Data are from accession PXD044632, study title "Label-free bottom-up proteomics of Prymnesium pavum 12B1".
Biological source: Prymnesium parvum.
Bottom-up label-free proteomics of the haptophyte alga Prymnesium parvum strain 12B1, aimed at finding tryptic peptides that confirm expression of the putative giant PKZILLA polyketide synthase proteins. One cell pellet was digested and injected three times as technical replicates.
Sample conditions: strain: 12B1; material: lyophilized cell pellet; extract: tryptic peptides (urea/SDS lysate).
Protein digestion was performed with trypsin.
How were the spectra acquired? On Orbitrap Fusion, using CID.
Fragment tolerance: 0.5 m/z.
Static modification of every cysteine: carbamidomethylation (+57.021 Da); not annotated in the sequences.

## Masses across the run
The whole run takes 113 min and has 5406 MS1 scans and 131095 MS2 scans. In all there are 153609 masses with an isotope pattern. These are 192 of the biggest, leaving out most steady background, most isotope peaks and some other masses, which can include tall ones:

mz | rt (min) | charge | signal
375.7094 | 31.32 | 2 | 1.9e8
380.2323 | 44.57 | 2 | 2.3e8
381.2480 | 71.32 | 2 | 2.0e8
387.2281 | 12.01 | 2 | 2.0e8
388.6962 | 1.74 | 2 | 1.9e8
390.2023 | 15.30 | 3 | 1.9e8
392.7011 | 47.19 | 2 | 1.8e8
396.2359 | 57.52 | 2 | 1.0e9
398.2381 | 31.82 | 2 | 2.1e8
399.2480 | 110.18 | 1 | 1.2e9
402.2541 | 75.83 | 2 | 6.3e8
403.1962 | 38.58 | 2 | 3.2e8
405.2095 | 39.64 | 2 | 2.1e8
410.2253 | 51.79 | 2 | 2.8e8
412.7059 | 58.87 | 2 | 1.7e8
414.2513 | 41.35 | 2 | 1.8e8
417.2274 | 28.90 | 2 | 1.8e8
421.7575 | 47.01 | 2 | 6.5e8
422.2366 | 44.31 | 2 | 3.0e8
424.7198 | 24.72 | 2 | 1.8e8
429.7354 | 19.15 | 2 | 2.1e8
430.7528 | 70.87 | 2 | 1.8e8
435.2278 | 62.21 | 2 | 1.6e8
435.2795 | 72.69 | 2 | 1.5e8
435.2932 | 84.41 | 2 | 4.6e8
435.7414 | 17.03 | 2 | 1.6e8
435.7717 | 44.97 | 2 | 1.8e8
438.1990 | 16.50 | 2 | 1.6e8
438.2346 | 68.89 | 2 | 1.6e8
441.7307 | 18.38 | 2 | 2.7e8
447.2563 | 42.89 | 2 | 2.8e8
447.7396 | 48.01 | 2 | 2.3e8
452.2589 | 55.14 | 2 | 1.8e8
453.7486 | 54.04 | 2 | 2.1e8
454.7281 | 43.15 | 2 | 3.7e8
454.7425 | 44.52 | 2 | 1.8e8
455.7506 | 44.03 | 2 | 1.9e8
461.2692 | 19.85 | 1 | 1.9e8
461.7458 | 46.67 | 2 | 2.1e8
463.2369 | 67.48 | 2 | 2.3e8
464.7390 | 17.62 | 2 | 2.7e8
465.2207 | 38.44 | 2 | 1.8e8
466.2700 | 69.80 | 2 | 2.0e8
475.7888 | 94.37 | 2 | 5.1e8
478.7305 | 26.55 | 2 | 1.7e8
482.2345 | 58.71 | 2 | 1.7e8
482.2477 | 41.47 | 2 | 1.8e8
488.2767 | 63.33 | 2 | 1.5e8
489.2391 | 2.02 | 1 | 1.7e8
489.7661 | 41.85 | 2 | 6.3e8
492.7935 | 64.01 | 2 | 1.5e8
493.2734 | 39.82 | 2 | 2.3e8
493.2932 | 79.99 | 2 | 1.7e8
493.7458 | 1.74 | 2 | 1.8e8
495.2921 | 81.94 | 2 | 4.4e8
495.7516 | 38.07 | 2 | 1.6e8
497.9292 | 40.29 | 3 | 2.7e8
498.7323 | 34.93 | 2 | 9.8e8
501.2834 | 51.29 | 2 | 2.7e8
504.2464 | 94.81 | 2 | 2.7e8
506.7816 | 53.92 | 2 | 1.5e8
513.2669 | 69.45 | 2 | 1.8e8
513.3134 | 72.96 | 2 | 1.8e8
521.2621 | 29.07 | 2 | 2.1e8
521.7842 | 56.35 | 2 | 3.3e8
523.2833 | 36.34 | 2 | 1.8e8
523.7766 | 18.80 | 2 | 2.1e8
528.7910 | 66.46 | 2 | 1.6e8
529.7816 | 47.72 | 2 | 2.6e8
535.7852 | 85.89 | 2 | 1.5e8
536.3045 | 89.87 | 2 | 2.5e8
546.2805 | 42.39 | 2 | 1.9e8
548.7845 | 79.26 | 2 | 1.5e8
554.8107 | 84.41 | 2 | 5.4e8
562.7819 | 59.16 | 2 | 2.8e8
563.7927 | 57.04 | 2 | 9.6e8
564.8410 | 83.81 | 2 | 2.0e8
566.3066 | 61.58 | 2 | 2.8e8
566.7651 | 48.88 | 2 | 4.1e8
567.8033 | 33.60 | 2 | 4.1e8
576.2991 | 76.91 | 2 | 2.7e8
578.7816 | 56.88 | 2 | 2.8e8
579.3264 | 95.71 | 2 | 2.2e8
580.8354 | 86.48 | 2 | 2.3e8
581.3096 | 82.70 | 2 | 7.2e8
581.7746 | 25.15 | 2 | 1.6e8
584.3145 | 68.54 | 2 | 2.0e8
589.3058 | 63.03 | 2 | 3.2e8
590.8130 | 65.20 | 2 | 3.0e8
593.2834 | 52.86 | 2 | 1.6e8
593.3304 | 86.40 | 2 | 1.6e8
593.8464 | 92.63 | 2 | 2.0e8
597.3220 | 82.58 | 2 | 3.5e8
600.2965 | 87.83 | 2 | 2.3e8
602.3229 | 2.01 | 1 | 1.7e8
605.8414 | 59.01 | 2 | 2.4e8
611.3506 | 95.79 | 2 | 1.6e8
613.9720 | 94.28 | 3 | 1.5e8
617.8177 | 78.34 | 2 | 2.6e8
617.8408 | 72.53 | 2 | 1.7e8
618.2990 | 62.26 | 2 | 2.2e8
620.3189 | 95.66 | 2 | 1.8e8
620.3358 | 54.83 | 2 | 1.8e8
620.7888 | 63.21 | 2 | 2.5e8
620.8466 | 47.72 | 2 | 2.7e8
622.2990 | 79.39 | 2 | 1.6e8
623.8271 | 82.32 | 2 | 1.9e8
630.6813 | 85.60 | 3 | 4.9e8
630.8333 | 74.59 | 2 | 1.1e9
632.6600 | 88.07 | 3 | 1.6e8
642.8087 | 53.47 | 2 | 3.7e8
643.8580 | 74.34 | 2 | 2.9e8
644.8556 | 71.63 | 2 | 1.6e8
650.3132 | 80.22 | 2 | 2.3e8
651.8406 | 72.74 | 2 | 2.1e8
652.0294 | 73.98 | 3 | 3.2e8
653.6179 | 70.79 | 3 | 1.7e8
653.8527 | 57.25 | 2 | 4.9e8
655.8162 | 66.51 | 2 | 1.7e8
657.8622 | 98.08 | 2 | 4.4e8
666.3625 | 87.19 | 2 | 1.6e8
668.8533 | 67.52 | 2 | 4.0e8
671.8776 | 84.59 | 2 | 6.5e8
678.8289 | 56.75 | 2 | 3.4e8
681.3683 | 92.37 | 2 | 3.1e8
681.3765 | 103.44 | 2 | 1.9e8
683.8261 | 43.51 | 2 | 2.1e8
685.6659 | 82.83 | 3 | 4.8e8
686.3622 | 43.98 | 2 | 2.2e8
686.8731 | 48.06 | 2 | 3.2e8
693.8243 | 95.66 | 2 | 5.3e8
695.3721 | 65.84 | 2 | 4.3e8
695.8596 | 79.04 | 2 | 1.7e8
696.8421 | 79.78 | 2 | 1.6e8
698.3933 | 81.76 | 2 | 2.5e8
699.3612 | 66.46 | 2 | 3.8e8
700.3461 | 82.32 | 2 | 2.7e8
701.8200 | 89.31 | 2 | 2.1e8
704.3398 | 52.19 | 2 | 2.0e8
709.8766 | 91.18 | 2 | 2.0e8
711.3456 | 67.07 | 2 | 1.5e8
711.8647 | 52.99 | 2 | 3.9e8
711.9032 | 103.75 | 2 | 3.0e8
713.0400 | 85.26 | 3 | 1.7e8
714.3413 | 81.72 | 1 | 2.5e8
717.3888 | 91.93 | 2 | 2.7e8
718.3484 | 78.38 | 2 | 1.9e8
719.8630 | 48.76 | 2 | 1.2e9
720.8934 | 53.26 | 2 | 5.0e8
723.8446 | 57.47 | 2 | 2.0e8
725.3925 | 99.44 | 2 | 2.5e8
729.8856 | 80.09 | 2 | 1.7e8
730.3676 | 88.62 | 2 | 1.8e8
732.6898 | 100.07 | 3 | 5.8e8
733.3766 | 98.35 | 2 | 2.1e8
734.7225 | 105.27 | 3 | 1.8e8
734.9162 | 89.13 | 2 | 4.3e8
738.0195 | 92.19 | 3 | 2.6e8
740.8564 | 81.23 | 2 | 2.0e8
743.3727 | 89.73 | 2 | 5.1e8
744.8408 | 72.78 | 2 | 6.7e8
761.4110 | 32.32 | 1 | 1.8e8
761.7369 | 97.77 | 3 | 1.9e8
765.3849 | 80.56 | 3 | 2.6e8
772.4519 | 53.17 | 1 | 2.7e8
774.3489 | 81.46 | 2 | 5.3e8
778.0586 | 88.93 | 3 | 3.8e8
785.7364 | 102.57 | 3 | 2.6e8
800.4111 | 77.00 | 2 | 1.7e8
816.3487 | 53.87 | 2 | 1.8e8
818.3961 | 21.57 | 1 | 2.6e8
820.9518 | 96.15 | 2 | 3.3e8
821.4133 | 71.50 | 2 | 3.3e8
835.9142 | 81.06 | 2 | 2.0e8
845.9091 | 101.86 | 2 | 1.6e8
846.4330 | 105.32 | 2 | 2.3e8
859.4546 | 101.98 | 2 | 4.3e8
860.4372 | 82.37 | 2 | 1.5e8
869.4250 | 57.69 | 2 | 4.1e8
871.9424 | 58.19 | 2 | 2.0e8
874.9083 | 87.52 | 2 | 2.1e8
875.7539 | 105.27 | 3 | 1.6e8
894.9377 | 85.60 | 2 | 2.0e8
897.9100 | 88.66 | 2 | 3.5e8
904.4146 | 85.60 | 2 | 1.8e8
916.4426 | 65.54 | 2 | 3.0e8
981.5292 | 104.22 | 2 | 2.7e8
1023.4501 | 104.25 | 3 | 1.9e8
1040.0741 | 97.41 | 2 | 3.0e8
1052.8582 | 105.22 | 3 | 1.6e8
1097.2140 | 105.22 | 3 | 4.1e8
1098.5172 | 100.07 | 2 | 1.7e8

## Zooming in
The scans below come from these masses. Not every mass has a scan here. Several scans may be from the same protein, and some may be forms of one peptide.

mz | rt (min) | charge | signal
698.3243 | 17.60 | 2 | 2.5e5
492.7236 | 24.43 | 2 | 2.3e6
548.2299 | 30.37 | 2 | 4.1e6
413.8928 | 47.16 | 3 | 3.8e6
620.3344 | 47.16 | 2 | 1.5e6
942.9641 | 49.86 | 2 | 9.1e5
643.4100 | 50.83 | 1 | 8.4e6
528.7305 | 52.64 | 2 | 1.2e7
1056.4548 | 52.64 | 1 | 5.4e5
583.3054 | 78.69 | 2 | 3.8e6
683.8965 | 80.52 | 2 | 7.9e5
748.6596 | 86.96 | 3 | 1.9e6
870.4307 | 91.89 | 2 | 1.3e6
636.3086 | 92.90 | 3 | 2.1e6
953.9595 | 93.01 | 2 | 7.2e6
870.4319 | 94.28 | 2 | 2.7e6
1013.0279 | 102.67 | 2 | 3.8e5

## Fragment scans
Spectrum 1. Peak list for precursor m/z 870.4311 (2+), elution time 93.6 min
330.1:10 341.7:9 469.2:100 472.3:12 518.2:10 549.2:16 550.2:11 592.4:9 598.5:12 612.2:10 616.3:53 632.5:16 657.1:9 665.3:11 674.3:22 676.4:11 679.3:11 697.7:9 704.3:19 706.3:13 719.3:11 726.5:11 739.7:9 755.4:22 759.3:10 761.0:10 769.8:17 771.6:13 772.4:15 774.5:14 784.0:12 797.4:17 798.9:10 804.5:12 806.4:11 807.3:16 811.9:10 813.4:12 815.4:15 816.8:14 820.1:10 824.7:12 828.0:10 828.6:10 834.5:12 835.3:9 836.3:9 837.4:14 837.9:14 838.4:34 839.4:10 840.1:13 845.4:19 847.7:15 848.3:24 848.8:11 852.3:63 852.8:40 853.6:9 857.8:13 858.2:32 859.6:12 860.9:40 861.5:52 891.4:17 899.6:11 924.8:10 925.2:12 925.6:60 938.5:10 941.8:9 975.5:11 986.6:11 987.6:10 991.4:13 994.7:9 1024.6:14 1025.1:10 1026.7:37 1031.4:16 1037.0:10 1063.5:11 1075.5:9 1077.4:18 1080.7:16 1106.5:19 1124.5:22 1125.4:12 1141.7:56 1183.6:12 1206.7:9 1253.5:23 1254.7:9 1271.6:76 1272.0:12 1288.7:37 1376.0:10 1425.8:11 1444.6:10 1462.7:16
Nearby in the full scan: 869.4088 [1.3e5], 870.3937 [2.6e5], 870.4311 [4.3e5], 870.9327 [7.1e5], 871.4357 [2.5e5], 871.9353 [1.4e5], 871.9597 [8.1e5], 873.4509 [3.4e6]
Candidate: YNSSFDTPIVFPPQK
Probability: 99%
Not ruled out: none
Fragment annotation: 469.2 y4 | 616.3 y5 | 828.6 y7 | 925.6 y8 | 1026.7 y9 | 1141.7 y10 | 1288.7 y11 | 1462.7 y13 | 815.4 b7 | 1124.5 b10 | 1271.6 b11 | 1106.5 b10-H2O | 861.5 parent-H2O++ | 1125.4 b10 13C

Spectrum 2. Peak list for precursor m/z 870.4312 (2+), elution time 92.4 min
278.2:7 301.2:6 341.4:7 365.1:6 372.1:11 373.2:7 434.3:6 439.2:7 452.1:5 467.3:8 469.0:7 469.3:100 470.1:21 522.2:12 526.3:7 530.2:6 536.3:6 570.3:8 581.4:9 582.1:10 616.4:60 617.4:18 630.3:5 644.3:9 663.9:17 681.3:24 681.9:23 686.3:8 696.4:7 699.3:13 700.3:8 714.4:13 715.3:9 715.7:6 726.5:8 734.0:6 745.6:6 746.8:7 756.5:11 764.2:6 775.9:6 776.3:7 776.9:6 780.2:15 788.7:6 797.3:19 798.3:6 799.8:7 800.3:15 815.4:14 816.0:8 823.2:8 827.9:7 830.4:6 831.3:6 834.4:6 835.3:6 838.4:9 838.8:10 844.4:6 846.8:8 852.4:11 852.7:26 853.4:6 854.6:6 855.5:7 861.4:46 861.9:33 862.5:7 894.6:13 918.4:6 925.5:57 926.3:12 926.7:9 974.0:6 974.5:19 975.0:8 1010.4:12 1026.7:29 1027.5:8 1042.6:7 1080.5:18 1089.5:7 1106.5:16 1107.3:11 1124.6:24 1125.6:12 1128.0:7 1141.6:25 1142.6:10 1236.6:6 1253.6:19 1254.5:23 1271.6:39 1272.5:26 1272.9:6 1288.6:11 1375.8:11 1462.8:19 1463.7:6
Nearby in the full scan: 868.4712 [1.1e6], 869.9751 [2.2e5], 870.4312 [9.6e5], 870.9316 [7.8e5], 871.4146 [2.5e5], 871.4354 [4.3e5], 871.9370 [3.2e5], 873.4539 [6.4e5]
Same precursor as scan 1. The peaks in common include that scan's b11, y4, y5, y8, y9, y10, y11 and y13.
Candidate: YNSSFDTPIVFPPQK
Probability: 99%
Not ruled out: none
Fragment annotation: 372.1 y3 | 469.3 y4 | 616.4 y5 | 925.5 y8 | 1026.7 y9 | 1141.6 y10 | 1288.6 y11 | 1375.8 y12 | 1462.8 y13 | 278.2 b2 | 365.1 b3 | 452.1 b4 | 714.4 b6 | 815.4 b7 | 1271.6 b11 | 434.3 b4-H2O | 581.4 b5-H2O | 696.4 b6-H2O | 797.3 b7-H2O | 1106.5 b10-H2O | 1253.6 b11-H2O | 1254.5 b11-NH3 | 686.3 a6 | 1124.6 b10 or y10-NH3 | 861.4 parent-H2O++ | 470.1 y4 13C | 617.4 y5 13C | 1027.5 y9 13C | 1107.3 b10-H2O 13C | 1142.6 y10 13C | 1272.5 b11 13C | 1463.7 y13 13C

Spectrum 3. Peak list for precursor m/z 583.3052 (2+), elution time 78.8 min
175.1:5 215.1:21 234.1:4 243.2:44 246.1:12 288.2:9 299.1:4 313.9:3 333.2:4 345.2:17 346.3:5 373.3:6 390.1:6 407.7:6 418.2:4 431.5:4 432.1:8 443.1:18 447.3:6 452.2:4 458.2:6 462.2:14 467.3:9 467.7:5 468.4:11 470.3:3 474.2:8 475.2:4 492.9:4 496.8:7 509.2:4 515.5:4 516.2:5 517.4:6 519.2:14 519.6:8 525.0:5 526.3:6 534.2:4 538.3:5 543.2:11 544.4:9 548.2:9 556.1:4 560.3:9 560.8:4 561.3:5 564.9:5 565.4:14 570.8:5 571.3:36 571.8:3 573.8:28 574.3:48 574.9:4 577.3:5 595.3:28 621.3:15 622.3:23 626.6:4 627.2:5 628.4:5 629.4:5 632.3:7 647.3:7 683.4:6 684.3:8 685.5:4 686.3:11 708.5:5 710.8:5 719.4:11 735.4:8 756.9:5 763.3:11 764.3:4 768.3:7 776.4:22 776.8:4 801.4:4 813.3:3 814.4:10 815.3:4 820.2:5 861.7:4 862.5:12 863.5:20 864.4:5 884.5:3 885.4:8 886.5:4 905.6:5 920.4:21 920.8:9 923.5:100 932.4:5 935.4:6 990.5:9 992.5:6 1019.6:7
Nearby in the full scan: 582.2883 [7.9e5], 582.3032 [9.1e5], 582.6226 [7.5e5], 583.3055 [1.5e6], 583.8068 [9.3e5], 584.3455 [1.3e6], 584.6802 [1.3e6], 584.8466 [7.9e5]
Candidate: LEFGSLGEVSK
Probability: 99%
Not ruled out: none
Fragment annotation: 234.1 y2 | 333.2 y3 | 462.2 y4 | 519.2 y5 | 632.3 y6 | 719.4 y7 | 776.4 y8 | 923.5 y9 | 243.2 b2 | 390.1 b3 | 447.3 b4 | 534.2 b5 | 647.3 b6 | 932.4 b9 | 1019.6 b10 | 516.2 b5-H2O | 686.3 b7-H2O | 215.1 a2 | 574.3 parent-H2O++

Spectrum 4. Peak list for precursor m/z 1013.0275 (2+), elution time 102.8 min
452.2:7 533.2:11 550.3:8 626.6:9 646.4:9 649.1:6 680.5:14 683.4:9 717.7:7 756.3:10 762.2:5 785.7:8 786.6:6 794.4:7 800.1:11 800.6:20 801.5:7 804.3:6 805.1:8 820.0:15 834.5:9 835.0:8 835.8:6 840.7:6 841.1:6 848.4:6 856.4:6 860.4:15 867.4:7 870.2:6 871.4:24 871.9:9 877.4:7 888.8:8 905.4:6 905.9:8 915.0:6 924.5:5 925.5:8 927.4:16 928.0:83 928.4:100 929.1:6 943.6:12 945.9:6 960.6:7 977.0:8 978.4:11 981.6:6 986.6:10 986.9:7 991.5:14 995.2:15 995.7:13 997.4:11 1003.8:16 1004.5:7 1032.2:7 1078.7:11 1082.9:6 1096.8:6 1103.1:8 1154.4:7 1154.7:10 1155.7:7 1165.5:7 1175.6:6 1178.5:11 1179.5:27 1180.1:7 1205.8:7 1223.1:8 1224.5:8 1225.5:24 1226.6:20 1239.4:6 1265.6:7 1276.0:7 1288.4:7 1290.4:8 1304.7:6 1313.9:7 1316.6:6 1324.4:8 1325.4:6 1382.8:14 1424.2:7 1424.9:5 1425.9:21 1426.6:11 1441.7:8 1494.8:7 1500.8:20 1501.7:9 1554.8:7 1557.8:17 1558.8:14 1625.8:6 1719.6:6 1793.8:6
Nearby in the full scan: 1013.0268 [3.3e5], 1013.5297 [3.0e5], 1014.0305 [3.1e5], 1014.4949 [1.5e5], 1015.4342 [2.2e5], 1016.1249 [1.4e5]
Candidate: AVPSLGPSCWVAPTASVIGR
Probability: 99%
Not ruled out: none
Fragment annotation: 800.6 y8 | 871.4 y9 | 1316.6 y12 | 1500.8 y14 | 1557.8 y15 | 928.4 y18++ | 1154.4 b11 | 1225.5 b12 | 1494.8 b15 | 1793.8 b18 | 1304.7 b13-H2O | 1003.8 parent-H2O++ | 801.5 y8 13C | 1226.6 b12 13C | 1501.7 y14 13C | 1558.8 y15 13C

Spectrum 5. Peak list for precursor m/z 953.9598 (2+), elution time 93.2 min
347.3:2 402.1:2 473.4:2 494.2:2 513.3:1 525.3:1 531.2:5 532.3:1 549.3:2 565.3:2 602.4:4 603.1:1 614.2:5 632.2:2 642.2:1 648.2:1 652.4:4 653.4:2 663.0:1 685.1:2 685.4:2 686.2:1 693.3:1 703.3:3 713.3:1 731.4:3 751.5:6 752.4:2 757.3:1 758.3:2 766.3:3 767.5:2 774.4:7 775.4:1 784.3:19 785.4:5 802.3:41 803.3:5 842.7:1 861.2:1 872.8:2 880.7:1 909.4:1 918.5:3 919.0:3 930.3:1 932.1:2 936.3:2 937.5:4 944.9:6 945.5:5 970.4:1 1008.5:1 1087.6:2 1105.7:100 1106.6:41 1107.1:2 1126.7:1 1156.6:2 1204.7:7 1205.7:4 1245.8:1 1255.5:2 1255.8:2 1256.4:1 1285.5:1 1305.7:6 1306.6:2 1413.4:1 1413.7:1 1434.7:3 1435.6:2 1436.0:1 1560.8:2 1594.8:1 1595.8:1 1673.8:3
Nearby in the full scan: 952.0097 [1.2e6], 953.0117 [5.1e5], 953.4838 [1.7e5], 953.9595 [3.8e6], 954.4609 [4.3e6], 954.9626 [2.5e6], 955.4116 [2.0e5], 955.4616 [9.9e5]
Candidate: APGSCETVPAGEVSAFLSK
Probability: 99%
Not ruled out: none
Fragment annotation: 347.3 y3 | 494.2 y4 | 652.4 y6 | 751.5 y7 | 937.5 y9 | 1105.7 y11 | 1204.7 y12 | 1305.7 y13 | 1434.7 y14 | 918.5 y18++ | 602.4 b6 | 703.3 b7 | 802.3 b8 | 1156.6 b12 | 1673.8 b17 | 784.3 b8-H2O | 774.4 a8 | 944.9 parent-H2O++ | 653.4 y6 13C | 752.4 y7 13C | 803.3 b8 13C | 1106.6 y11 13C | 1205.7 y12 13C | 1306.6 y13 13C | 1435.6 y14 13C

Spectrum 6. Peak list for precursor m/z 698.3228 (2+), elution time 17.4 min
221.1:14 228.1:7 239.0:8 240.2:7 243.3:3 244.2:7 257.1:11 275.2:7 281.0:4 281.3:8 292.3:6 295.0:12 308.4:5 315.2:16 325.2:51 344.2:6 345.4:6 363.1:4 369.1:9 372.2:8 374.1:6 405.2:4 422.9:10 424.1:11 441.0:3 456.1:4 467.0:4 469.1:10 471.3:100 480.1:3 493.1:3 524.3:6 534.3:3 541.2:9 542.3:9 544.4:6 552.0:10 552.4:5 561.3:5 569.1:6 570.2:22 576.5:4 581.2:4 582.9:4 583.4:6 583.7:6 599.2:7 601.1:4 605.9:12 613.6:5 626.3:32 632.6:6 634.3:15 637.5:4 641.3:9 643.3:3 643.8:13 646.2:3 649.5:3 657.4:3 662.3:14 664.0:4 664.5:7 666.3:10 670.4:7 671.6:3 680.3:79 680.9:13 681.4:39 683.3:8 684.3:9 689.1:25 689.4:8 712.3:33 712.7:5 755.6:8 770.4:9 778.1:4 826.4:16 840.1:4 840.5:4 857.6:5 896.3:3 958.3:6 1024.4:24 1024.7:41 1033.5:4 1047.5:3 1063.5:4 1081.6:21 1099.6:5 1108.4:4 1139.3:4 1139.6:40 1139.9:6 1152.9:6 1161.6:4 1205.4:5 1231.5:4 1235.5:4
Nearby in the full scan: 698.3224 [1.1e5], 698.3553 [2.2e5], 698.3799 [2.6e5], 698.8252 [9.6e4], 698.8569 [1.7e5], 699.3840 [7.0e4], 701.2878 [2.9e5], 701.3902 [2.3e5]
Candidate: DGAQPSQPDGQPAK
Probability: 55%
Not ruled out: none
Fragment annotation: 315.2 y3 | 712.3 y7 | 840.5 y8 | 1024.7 y10 | 641.3 y13++ | 244.2 b3 | 372.2 b4 | 469.1 b5 | 684.3 b7 | 896.3 b9 | 1081.6 b11 | 666.3 b7-H2O | 1063.5 b11-H2O | 1231.5 b13-H2O | 344.2 a4 | 689.1 parent-H2O++

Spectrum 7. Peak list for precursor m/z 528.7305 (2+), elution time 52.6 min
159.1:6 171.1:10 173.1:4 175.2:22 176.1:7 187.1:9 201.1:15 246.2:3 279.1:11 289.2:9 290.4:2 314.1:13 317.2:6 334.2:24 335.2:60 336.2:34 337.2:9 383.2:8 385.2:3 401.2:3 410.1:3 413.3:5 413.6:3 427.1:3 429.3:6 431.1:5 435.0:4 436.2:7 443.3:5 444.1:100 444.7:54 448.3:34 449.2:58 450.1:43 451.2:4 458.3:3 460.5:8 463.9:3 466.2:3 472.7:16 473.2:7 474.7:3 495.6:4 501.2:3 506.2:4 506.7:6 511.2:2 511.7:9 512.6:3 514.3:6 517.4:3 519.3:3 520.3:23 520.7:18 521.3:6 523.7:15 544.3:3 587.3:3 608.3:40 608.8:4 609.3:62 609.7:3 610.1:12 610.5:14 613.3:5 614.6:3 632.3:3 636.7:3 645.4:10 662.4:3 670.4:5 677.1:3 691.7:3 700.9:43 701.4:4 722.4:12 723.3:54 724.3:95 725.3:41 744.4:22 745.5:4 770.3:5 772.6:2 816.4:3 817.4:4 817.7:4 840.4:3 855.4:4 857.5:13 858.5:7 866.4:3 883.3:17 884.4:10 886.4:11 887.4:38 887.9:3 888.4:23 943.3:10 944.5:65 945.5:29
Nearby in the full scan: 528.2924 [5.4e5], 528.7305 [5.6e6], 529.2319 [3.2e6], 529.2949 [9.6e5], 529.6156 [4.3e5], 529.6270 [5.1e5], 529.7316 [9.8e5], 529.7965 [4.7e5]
Candidate: LGYDCICR
Probability: 99%
Not ruled out: none
Fragment annotation: 175.2 y1 | 335.2 y2 | 448.3 y3 | 608.3 y4 | 723.3 y5 | 886.4 y6 | 444.1 y6++ | 943.3 y7 | 171.1 b2 | 334.2 b3 | 449.2 b4 | 609.3 b5 | 722.4 b6

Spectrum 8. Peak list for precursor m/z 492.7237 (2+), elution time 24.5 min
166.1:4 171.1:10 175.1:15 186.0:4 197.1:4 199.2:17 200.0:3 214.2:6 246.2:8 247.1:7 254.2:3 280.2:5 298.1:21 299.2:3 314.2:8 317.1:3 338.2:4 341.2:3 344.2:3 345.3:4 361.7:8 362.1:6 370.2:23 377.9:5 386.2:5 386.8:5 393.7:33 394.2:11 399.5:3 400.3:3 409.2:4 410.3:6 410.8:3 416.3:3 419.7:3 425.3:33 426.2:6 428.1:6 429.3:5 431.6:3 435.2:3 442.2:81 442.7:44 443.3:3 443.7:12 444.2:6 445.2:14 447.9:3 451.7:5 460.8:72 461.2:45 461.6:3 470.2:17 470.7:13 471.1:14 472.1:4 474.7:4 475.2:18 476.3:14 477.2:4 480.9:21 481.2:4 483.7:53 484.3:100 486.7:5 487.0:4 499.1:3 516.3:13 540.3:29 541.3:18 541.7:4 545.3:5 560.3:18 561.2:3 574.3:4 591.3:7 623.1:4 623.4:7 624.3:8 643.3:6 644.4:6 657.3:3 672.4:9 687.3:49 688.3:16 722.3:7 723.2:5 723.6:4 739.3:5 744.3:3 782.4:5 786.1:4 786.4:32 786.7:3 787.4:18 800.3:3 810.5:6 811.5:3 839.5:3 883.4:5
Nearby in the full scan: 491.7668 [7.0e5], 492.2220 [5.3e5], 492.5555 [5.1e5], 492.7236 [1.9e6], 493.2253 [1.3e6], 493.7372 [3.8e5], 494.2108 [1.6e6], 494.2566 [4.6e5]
Candidate: TPVM(+15.99)DSYR
Probability: 99%
Not ruled out: none
Fragment annotation: 175.1 y1 | 338.2 y2 | 425.3 y3 | 540.3 y4 | 687.3 y5 | 786.4 y6 | 393.7 y6++ | 883.4 y7 | 442.2 y7++ | 199.2 b2 | 298.1 b3 | 445.2 b4 | 560.3 b5 | 280.2 b3-H2O | 171.1 a2 | 483.7 parent-H2O++ | 426.2 y3 13C | 561.2 b5 13C | 688.3 y5 13C

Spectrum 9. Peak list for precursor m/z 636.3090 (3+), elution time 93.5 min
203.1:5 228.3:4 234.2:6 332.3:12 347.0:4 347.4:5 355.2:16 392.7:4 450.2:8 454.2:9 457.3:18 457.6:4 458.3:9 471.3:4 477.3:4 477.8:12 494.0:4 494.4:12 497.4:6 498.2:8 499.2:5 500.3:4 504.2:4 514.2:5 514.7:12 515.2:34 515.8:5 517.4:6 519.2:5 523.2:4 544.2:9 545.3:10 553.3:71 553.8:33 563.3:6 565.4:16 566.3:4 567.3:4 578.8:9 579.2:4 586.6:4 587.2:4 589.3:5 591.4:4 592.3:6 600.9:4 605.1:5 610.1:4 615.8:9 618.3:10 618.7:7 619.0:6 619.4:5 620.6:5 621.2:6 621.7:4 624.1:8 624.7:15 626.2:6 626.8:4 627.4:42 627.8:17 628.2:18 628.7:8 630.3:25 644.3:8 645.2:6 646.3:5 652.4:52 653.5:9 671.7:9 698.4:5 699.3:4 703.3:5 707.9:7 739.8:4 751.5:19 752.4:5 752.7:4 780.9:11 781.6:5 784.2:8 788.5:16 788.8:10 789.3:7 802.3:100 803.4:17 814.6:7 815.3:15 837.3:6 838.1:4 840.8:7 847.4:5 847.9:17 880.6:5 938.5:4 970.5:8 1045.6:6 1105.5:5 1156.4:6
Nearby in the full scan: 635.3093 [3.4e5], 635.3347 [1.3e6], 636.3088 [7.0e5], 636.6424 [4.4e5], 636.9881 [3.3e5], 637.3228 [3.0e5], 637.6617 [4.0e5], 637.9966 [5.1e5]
The same neutral mass as scan 5, at another charge and at about the same time. Shared peaks include that scan's b7, b8, y3, y4, y6, y7 and y11.
Candidate: APGSCETVPAGEVSAFLSK
Probability: 99%
Not ruled out: none
Fragment annotation: 234.2 y2 | 347.4 y3 | 494.4 y4 | 565.4 y5 | 652.4 y6 | 751.5 y7 | 1105.5 y11 | 553.3 y11++ | 703.3 b7 | 802.3 b8 | 450.2 b9++ | 970.5 b10 | 514.7 b11++ | 578.8 b12++ | 671.7 b14++ | 780.9 b16++ | 630.3 parent-H2O+++ | 566.3 y5 13C | 752.4 y7 13C | 803.4 b8 13C

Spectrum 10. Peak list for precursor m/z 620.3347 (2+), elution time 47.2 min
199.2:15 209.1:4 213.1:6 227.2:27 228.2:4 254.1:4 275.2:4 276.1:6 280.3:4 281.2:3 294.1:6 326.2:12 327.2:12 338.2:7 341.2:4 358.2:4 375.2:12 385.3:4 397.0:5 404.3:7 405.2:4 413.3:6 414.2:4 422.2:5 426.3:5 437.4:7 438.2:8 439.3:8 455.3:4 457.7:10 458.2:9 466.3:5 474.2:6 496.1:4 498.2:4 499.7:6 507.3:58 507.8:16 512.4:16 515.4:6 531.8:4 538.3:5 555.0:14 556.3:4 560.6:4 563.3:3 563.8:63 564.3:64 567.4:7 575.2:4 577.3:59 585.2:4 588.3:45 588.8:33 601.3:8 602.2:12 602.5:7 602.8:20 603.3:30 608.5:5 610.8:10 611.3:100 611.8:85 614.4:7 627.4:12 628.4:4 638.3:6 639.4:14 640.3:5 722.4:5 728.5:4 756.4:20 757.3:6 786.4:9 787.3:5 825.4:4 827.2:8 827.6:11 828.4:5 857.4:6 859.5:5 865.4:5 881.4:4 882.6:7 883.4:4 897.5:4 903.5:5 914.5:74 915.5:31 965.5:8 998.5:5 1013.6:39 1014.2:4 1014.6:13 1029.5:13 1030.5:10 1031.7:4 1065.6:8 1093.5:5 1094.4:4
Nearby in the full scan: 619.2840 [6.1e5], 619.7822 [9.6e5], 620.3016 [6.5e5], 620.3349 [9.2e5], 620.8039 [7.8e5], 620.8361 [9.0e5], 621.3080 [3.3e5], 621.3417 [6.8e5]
Candidate: LLVSAEDHSLR
Probability: 99%
Not ruled out: none
Fragment annotation: 375.2 y3 | 512.4 y4 | 627.4 y5 | 756.4 y6 | 827.6 y7 | 914.5 y8 | 457.7 y8++ | 1013.6 y9 | 507.3 y9++ | 564.3 y10++ | 227.2 b2 | 326.2 b3 | 413.3 b4 | 728.5 b7 | 865.4 b8 | 1065.6 b10 | 897.5 y8-NH3 | 555.0 y10-H2O++ | 209.1 b2-H2O | 466.3 b5-H2O | 199.2 a2 | 385.3 a4 | 611.3 parent-H2O++ | 628.4 y5 13C | 757.3 y6 13C | 915.5 y8 13C

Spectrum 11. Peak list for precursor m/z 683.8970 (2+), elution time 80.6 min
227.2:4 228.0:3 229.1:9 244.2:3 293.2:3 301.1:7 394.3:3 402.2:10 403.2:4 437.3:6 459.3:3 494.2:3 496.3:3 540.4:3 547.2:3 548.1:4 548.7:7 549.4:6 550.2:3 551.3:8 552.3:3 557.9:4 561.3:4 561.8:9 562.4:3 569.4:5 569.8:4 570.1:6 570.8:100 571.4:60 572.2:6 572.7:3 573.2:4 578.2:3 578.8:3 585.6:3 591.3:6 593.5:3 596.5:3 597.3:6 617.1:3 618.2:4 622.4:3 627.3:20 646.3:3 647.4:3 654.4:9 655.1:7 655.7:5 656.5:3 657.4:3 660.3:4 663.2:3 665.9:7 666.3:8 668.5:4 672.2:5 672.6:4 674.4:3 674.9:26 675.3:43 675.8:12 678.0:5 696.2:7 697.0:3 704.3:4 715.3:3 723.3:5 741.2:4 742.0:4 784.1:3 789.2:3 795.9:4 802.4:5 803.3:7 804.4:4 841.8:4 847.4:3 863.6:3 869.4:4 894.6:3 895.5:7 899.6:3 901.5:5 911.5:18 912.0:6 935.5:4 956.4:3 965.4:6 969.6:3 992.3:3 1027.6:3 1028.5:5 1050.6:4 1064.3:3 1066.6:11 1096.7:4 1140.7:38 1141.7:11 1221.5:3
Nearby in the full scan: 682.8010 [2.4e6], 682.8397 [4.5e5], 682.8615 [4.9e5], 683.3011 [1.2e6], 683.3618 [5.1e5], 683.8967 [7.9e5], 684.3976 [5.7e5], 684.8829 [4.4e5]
Candidate: IIPDGSLVIGTPGK
Probability: 99%
Not ruled out: none
Fragment annotation: 301.1 y3 | 402.2 y4 | 459.3 y5 | 1140.7 y12 | 570.8 y12++ | 627.3 y13++ | 227.2 b2 | 496.3 b5 | 696.2 b7 | 965.4 b10 | 1066.6 b11 | 654.4 y7-NH3 | 911.5 y10-NH3 | 561.8 y12-H2O++ | 675.3 parent-H2O++ | 403.2 y4 13C | 697.0 b7 13C | 1141.7 y12 13C

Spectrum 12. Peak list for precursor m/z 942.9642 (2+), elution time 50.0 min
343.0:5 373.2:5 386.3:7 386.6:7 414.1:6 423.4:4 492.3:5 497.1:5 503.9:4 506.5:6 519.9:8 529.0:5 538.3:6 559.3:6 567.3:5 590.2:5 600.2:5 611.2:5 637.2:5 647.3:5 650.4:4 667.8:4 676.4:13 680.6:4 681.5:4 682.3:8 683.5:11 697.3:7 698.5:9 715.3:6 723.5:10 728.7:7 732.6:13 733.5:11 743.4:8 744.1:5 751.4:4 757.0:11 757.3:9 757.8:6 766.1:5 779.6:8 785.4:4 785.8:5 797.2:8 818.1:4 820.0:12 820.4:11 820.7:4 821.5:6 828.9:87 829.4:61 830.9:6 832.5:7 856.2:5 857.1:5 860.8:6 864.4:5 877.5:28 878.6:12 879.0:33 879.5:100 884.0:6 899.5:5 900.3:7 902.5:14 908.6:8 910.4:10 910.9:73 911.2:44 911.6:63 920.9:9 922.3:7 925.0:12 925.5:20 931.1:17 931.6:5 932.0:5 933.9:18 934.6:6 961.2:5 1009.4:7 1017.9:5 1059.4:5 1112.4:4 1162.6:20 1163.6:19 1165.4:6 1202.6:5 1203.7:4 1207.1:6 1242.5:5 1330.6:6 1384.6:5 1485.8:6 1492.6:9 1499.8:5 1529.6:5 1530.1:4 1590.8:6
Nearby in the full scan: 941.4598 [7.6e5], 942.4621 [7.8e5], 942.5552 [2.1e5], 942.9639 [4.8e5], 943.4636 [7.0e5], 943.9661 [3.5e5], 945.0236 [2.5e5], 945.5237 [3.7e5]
Candidate: no confident match

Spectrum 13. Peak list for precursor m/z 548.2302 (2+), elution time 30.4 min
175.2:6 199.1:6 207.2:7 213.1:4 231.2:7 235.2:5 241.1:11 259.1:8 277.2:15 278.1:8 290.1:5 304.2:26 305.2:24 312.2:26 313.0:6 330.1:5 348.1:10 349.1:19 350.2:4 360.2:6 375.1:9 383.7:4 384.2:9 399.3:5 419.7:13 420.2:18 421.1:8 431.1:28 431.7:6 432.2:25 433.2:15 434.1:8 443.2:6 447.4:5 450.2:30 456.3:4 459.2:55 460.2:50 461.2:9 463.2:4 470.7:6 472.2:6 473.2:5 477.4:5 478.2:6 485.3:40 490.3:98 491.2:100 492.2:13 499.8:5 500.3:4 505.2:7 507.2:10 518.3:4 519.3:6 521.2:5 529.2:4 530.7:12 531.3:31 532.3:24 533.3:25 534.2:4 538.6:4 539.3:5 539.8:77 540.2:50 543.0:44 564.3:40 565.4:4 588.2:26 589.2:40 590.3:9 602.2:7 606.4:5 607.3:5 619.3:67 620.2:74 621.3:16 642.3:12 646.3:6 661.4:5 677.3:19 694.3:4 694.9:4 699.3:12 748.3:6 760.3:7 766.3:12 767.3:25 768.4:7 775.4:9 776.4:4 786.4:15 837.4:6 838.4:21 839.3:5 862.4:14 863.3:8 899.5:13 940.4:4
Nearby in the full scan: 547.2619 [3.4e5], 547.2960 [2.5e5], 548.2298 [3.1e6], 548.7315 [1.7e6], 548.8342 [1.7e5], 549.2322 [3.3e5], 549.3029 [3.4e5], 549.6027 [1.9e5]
Candidate: EEAFEGEER
Probability: 99%
Not ruled out: none
Fragment annotation: 175.2 y1 | 304.2 y2 | 490.3 y4 | 619.3 y5 | 766.3 y6 | 837.4 y7 | 259.1 b2 | 330.1 b3 | 606.4 b5 | 472.2 y4-H2O | 748.3 y6-H2O | 241.1 b2-H2O | 312.2 b3-H2O | 459.2 b4-H2O | 588.2 b5-H2O | 231.2 a2

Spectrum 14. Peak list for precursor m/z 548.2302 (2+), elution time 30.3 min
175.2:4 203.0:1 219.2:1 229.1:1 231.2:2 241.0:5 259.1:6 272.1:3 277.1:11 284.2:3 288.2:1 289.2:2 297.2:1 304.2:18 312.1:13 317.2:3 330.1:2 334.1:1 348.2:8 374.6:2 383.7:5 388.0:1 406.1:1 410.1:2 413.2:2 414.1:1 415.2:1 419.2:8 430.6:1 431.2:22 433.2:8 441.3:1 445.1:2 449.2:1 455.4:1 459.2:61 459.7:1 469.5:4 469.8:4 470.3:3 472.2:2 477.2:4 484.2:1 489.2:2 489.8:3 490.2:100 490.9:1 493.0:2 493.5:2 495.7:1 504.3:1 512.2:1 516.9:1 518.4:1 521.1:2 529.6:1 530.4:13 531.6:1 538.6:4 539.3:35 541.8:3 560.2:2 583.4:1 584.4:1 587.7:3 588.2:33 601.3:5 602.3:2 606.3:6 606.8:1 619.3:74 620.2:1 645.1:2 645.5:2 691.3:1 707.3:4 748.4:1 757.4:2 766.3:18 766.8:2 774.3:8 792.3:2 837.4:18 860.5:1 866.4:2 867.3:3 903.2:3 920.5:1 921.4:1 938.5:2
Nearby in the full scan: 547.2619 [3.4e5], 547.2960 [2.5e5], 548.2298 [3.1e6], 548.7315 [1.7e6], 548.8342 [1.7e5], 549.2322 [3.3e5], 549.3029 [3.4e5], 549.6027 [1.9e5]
Same precursor as scan 13 and at about the same time. Recurring here: that scan's b3, b5, y1, y2, y4, y5, y6 and y7.
Candidate: EEAFEGEER
Probability: 99%
Not ruled out: none
Fragment annotation: 175.2 y1 | 304.2 y2 | 433.2 y3 | 490.2 y4 | 619.3 y5 | 766.3 y6 | 383.7 y6++ | 837.4 y7 | 419.2 y7++ | 259.1 b2 | 330.1 b3 | 477.2 b4 | 606.3 b5 | 601.3 y5-H2O | 241.0 b2-H2O | 312.1 b3-H2O | 459.2 b4-H2O | 588.2 b5-H2O | 774.3 b7-H2O | 539.3 parent-H2O++ | 602.3 y5-H2O 13C | 620.2 y5 13C

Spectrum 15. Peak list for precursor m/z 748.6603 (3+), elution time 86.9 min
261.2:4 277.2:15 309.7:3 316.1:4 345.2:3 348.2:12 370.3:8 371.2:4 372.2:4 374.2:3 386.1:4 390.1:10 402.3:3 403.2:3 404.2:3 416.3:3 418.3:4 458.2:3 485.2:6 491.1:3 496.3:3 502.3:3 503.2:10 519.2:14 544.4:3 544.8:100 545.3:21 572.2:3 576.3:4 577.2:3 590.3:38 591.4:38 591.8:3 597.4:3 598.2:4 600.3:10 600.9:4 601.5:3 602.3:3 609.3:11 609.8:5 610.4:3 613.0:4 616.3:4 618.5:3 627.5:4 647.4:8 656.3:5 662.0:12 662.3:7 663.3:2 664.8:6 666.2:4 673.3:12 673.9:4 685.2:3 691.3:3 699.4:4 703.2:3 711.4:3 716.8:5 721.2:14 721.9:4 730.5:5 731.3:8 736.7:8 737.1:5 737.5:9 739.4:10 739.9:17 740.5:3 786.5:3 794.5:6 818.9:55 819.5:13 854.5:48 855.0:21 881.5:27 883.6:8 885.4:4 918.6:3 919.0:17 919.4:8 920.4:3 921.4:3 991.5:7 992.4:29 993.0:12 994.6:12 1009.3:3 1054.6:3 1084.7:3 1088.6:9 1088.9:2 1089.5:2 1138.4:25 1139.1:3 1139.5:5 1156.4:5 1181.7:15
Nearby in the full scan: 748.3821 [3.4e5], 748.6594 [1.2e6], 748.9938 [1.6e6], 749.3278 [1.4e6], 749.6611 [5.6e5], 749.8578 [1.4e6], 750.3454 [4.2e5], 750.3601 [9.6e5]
Candidate: EMFEAMCQEPPFETDVKR
Probability: 99%
Not ruled out: none
Fragment annotation: 402.3 y3 | 991.5 y8 | 1088.6 y9 | 544.8 y9++ | 609.3 y10++ | 673.3 y11++ | 818.9 y13++ | 854.5 y14++ | 919.0 y15++ | 992.4 y16++ | 662.0 y16+++ | 261.2 b2 | 739.4 b6 | 370.3 b6++ | 1156.4 b9 | 390.1 b3-H2O | 519.2 b4-H2O | 590.3 b5-H2O | 721.2 b6-H2O | 1138.4 b9-H2O | 600.3 y5-H2O or y10-H2O++

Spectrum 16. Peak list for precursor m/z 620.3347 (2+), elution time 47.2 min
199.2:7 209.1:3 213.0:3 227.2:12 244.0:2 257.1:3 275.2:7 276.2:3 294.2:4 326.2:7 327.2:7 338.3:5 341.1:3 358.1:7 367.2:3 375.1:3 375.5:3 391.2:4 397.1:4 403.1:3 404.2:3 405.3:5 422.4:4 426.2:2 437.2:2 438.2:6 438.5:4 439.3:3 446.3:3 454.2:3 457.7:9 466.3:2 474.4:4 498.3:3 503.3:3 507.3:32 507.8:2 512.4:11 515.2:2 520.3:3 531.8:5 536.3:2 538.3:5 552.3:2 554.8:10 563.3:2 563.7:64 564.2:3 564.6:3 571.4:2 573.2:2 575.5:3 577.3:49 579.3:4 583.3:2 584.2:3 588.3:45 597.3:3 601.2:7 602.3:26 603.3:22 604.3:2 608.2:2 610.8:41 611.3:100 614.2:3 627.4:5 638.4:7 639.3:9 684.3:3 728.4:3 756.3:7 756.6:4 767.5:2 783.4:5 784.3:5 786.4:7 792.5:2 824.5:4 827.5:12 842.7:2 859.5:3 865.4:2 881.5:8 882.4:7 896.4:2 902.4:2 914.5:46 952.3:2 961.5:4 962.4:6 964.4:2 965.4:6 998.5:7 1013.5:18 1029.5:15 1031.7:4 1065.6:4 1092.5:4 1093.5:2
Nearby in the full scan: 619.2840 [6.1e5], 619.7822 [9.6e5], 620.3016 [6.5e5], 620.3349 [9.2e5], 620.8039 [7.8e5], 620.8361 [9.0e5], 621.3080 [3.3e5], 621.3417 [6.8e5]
Same precursor as scan 10 and at about the same time. Shared peaks include scan 10's b10, y4, y5, y7, y8, y8++, y9 and y9++.
Candidate: LLVSAEDHSLR
Probability: 99%
Not ruled out: none
Fragment annotation: 512.4 y4 | 627.4 y5 | 827.5 y7 | 914.5 y8 | 457.7 y8++ | 1013.5 y9 | 507.3 y9++ | 563.7 y10++ | 227.2 b2 | 326.2 b3 | 728.4 b7 | 865.4 b8 | 1065.6 b10 | 896.4 y8-H2O | 554.8 y10-H2O++ | 209.1 b2-H2O | 466.3 b5-H2O | 199.2 a2 | 611.3 parent-H2O++

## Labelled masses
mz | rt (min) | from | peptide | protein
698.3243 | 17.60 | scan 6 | DGAQPSQPDGQPAK (uncertain) | Thiopurine S-methyltransferase (A0AB34JVJ3), if the peptide is right
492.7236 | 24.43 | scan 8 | TPVM(+15.99)DSYR | phosphoglycerate mutase (2,3-diphosphoglycerate-independent) (A0AB34KCV0)
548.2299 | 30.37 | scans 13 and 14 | EEAFEGEER | phosphoglycerate mutase (2,3-diphosphoglycerate-independent) (A0AB34KCV0)
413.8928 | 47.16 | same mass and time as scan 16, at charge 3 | LLVSAEDHSLR | ER membrane protein complex subunit 1 (A0AB34JDH1)
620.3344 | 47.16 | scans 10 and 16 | LLVSAEDHSLR | ER membrane protein complex subunit 1 (A0AB34JDH1)
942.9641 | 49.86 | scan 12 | no label | -
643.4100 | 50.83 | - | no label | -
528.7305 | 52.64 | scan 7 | LGYDCICR | phosphoglycerate mutase (2,3-diphosphoglycerate-independent) (A0AB34KCV0)
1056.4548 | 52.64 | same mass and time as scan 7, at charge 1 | LGYDCICR | phosphoglycerate mutase (2,3-diphosphoglycerate-independent) (A0AB34KCV0)
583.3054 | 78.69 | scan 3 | LEFGSLGEVSK | ER membrane protein complex subunit 1 (A0AB34JDH1)
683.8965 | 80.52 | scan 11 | IIPDGSLVIGTPGK | Carbonic anhydrase (A0AB34K6G2)
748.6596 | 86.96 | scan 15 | EMFEAMCQEPPFETDVKR | phosphoglycerate mutase (2,3-diphosphoglycerate-independent) (A0AB34KCV0)
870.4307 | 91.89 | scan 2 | YNSSFDTPIVFPPQK | phosphoglycerate mutase (2,3-diphosphoglycerate-independent) (A0AB34KCV0)
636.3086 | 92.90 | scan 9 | APGSCETVPAGEVSAFLSK | phosphoglycerate mutase (2,3-diphosphoglycerate-independent) (A0AB34KCV0)
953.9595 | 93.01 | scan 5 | APGSCETVPAGEVSAFLSK | phosphoglycerate mutase (2,3-diphosphoglycerate-independent) (A0AB34KCV0)
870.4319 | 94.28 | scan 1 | YNSSFDTPIVFPPQK | phosphoglycerate mutase (2,3-diphosphoglycerate-independent) (A0AB34KCV0)
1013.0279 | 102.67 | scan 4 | AVPSLGPSCWVAPTASVIGR | Carbonic anhydrase (A0AB34K6G2)

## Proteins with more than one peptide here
- Scans 1, 2, 5, 7, 8, 9, 13, 14 and 15: 6 peptides of phosphoglycerate mutase (2,3-diphosphoglycerate-independent) (AB1Y20_001712, A0AB34KCV0). These scans cover residues 29-36, 200-226, 266-283, 294-308 and 345-353 of its 509 residues.
- Scans 3, 10 and 16: 2 peptides of ER membrane protein complex subunit 1 (AB1Y20_022918, A0AB34JDH1). These scans cover residues 245-255 and 424-434 of its 997 residues.
- Scans 4 and 11: 2 peptides of Carbonic anhydrase (AB1Y20_000995, A0AB34K6G2). These scans cover residues 8-27 and 125-138 of its 181 residues.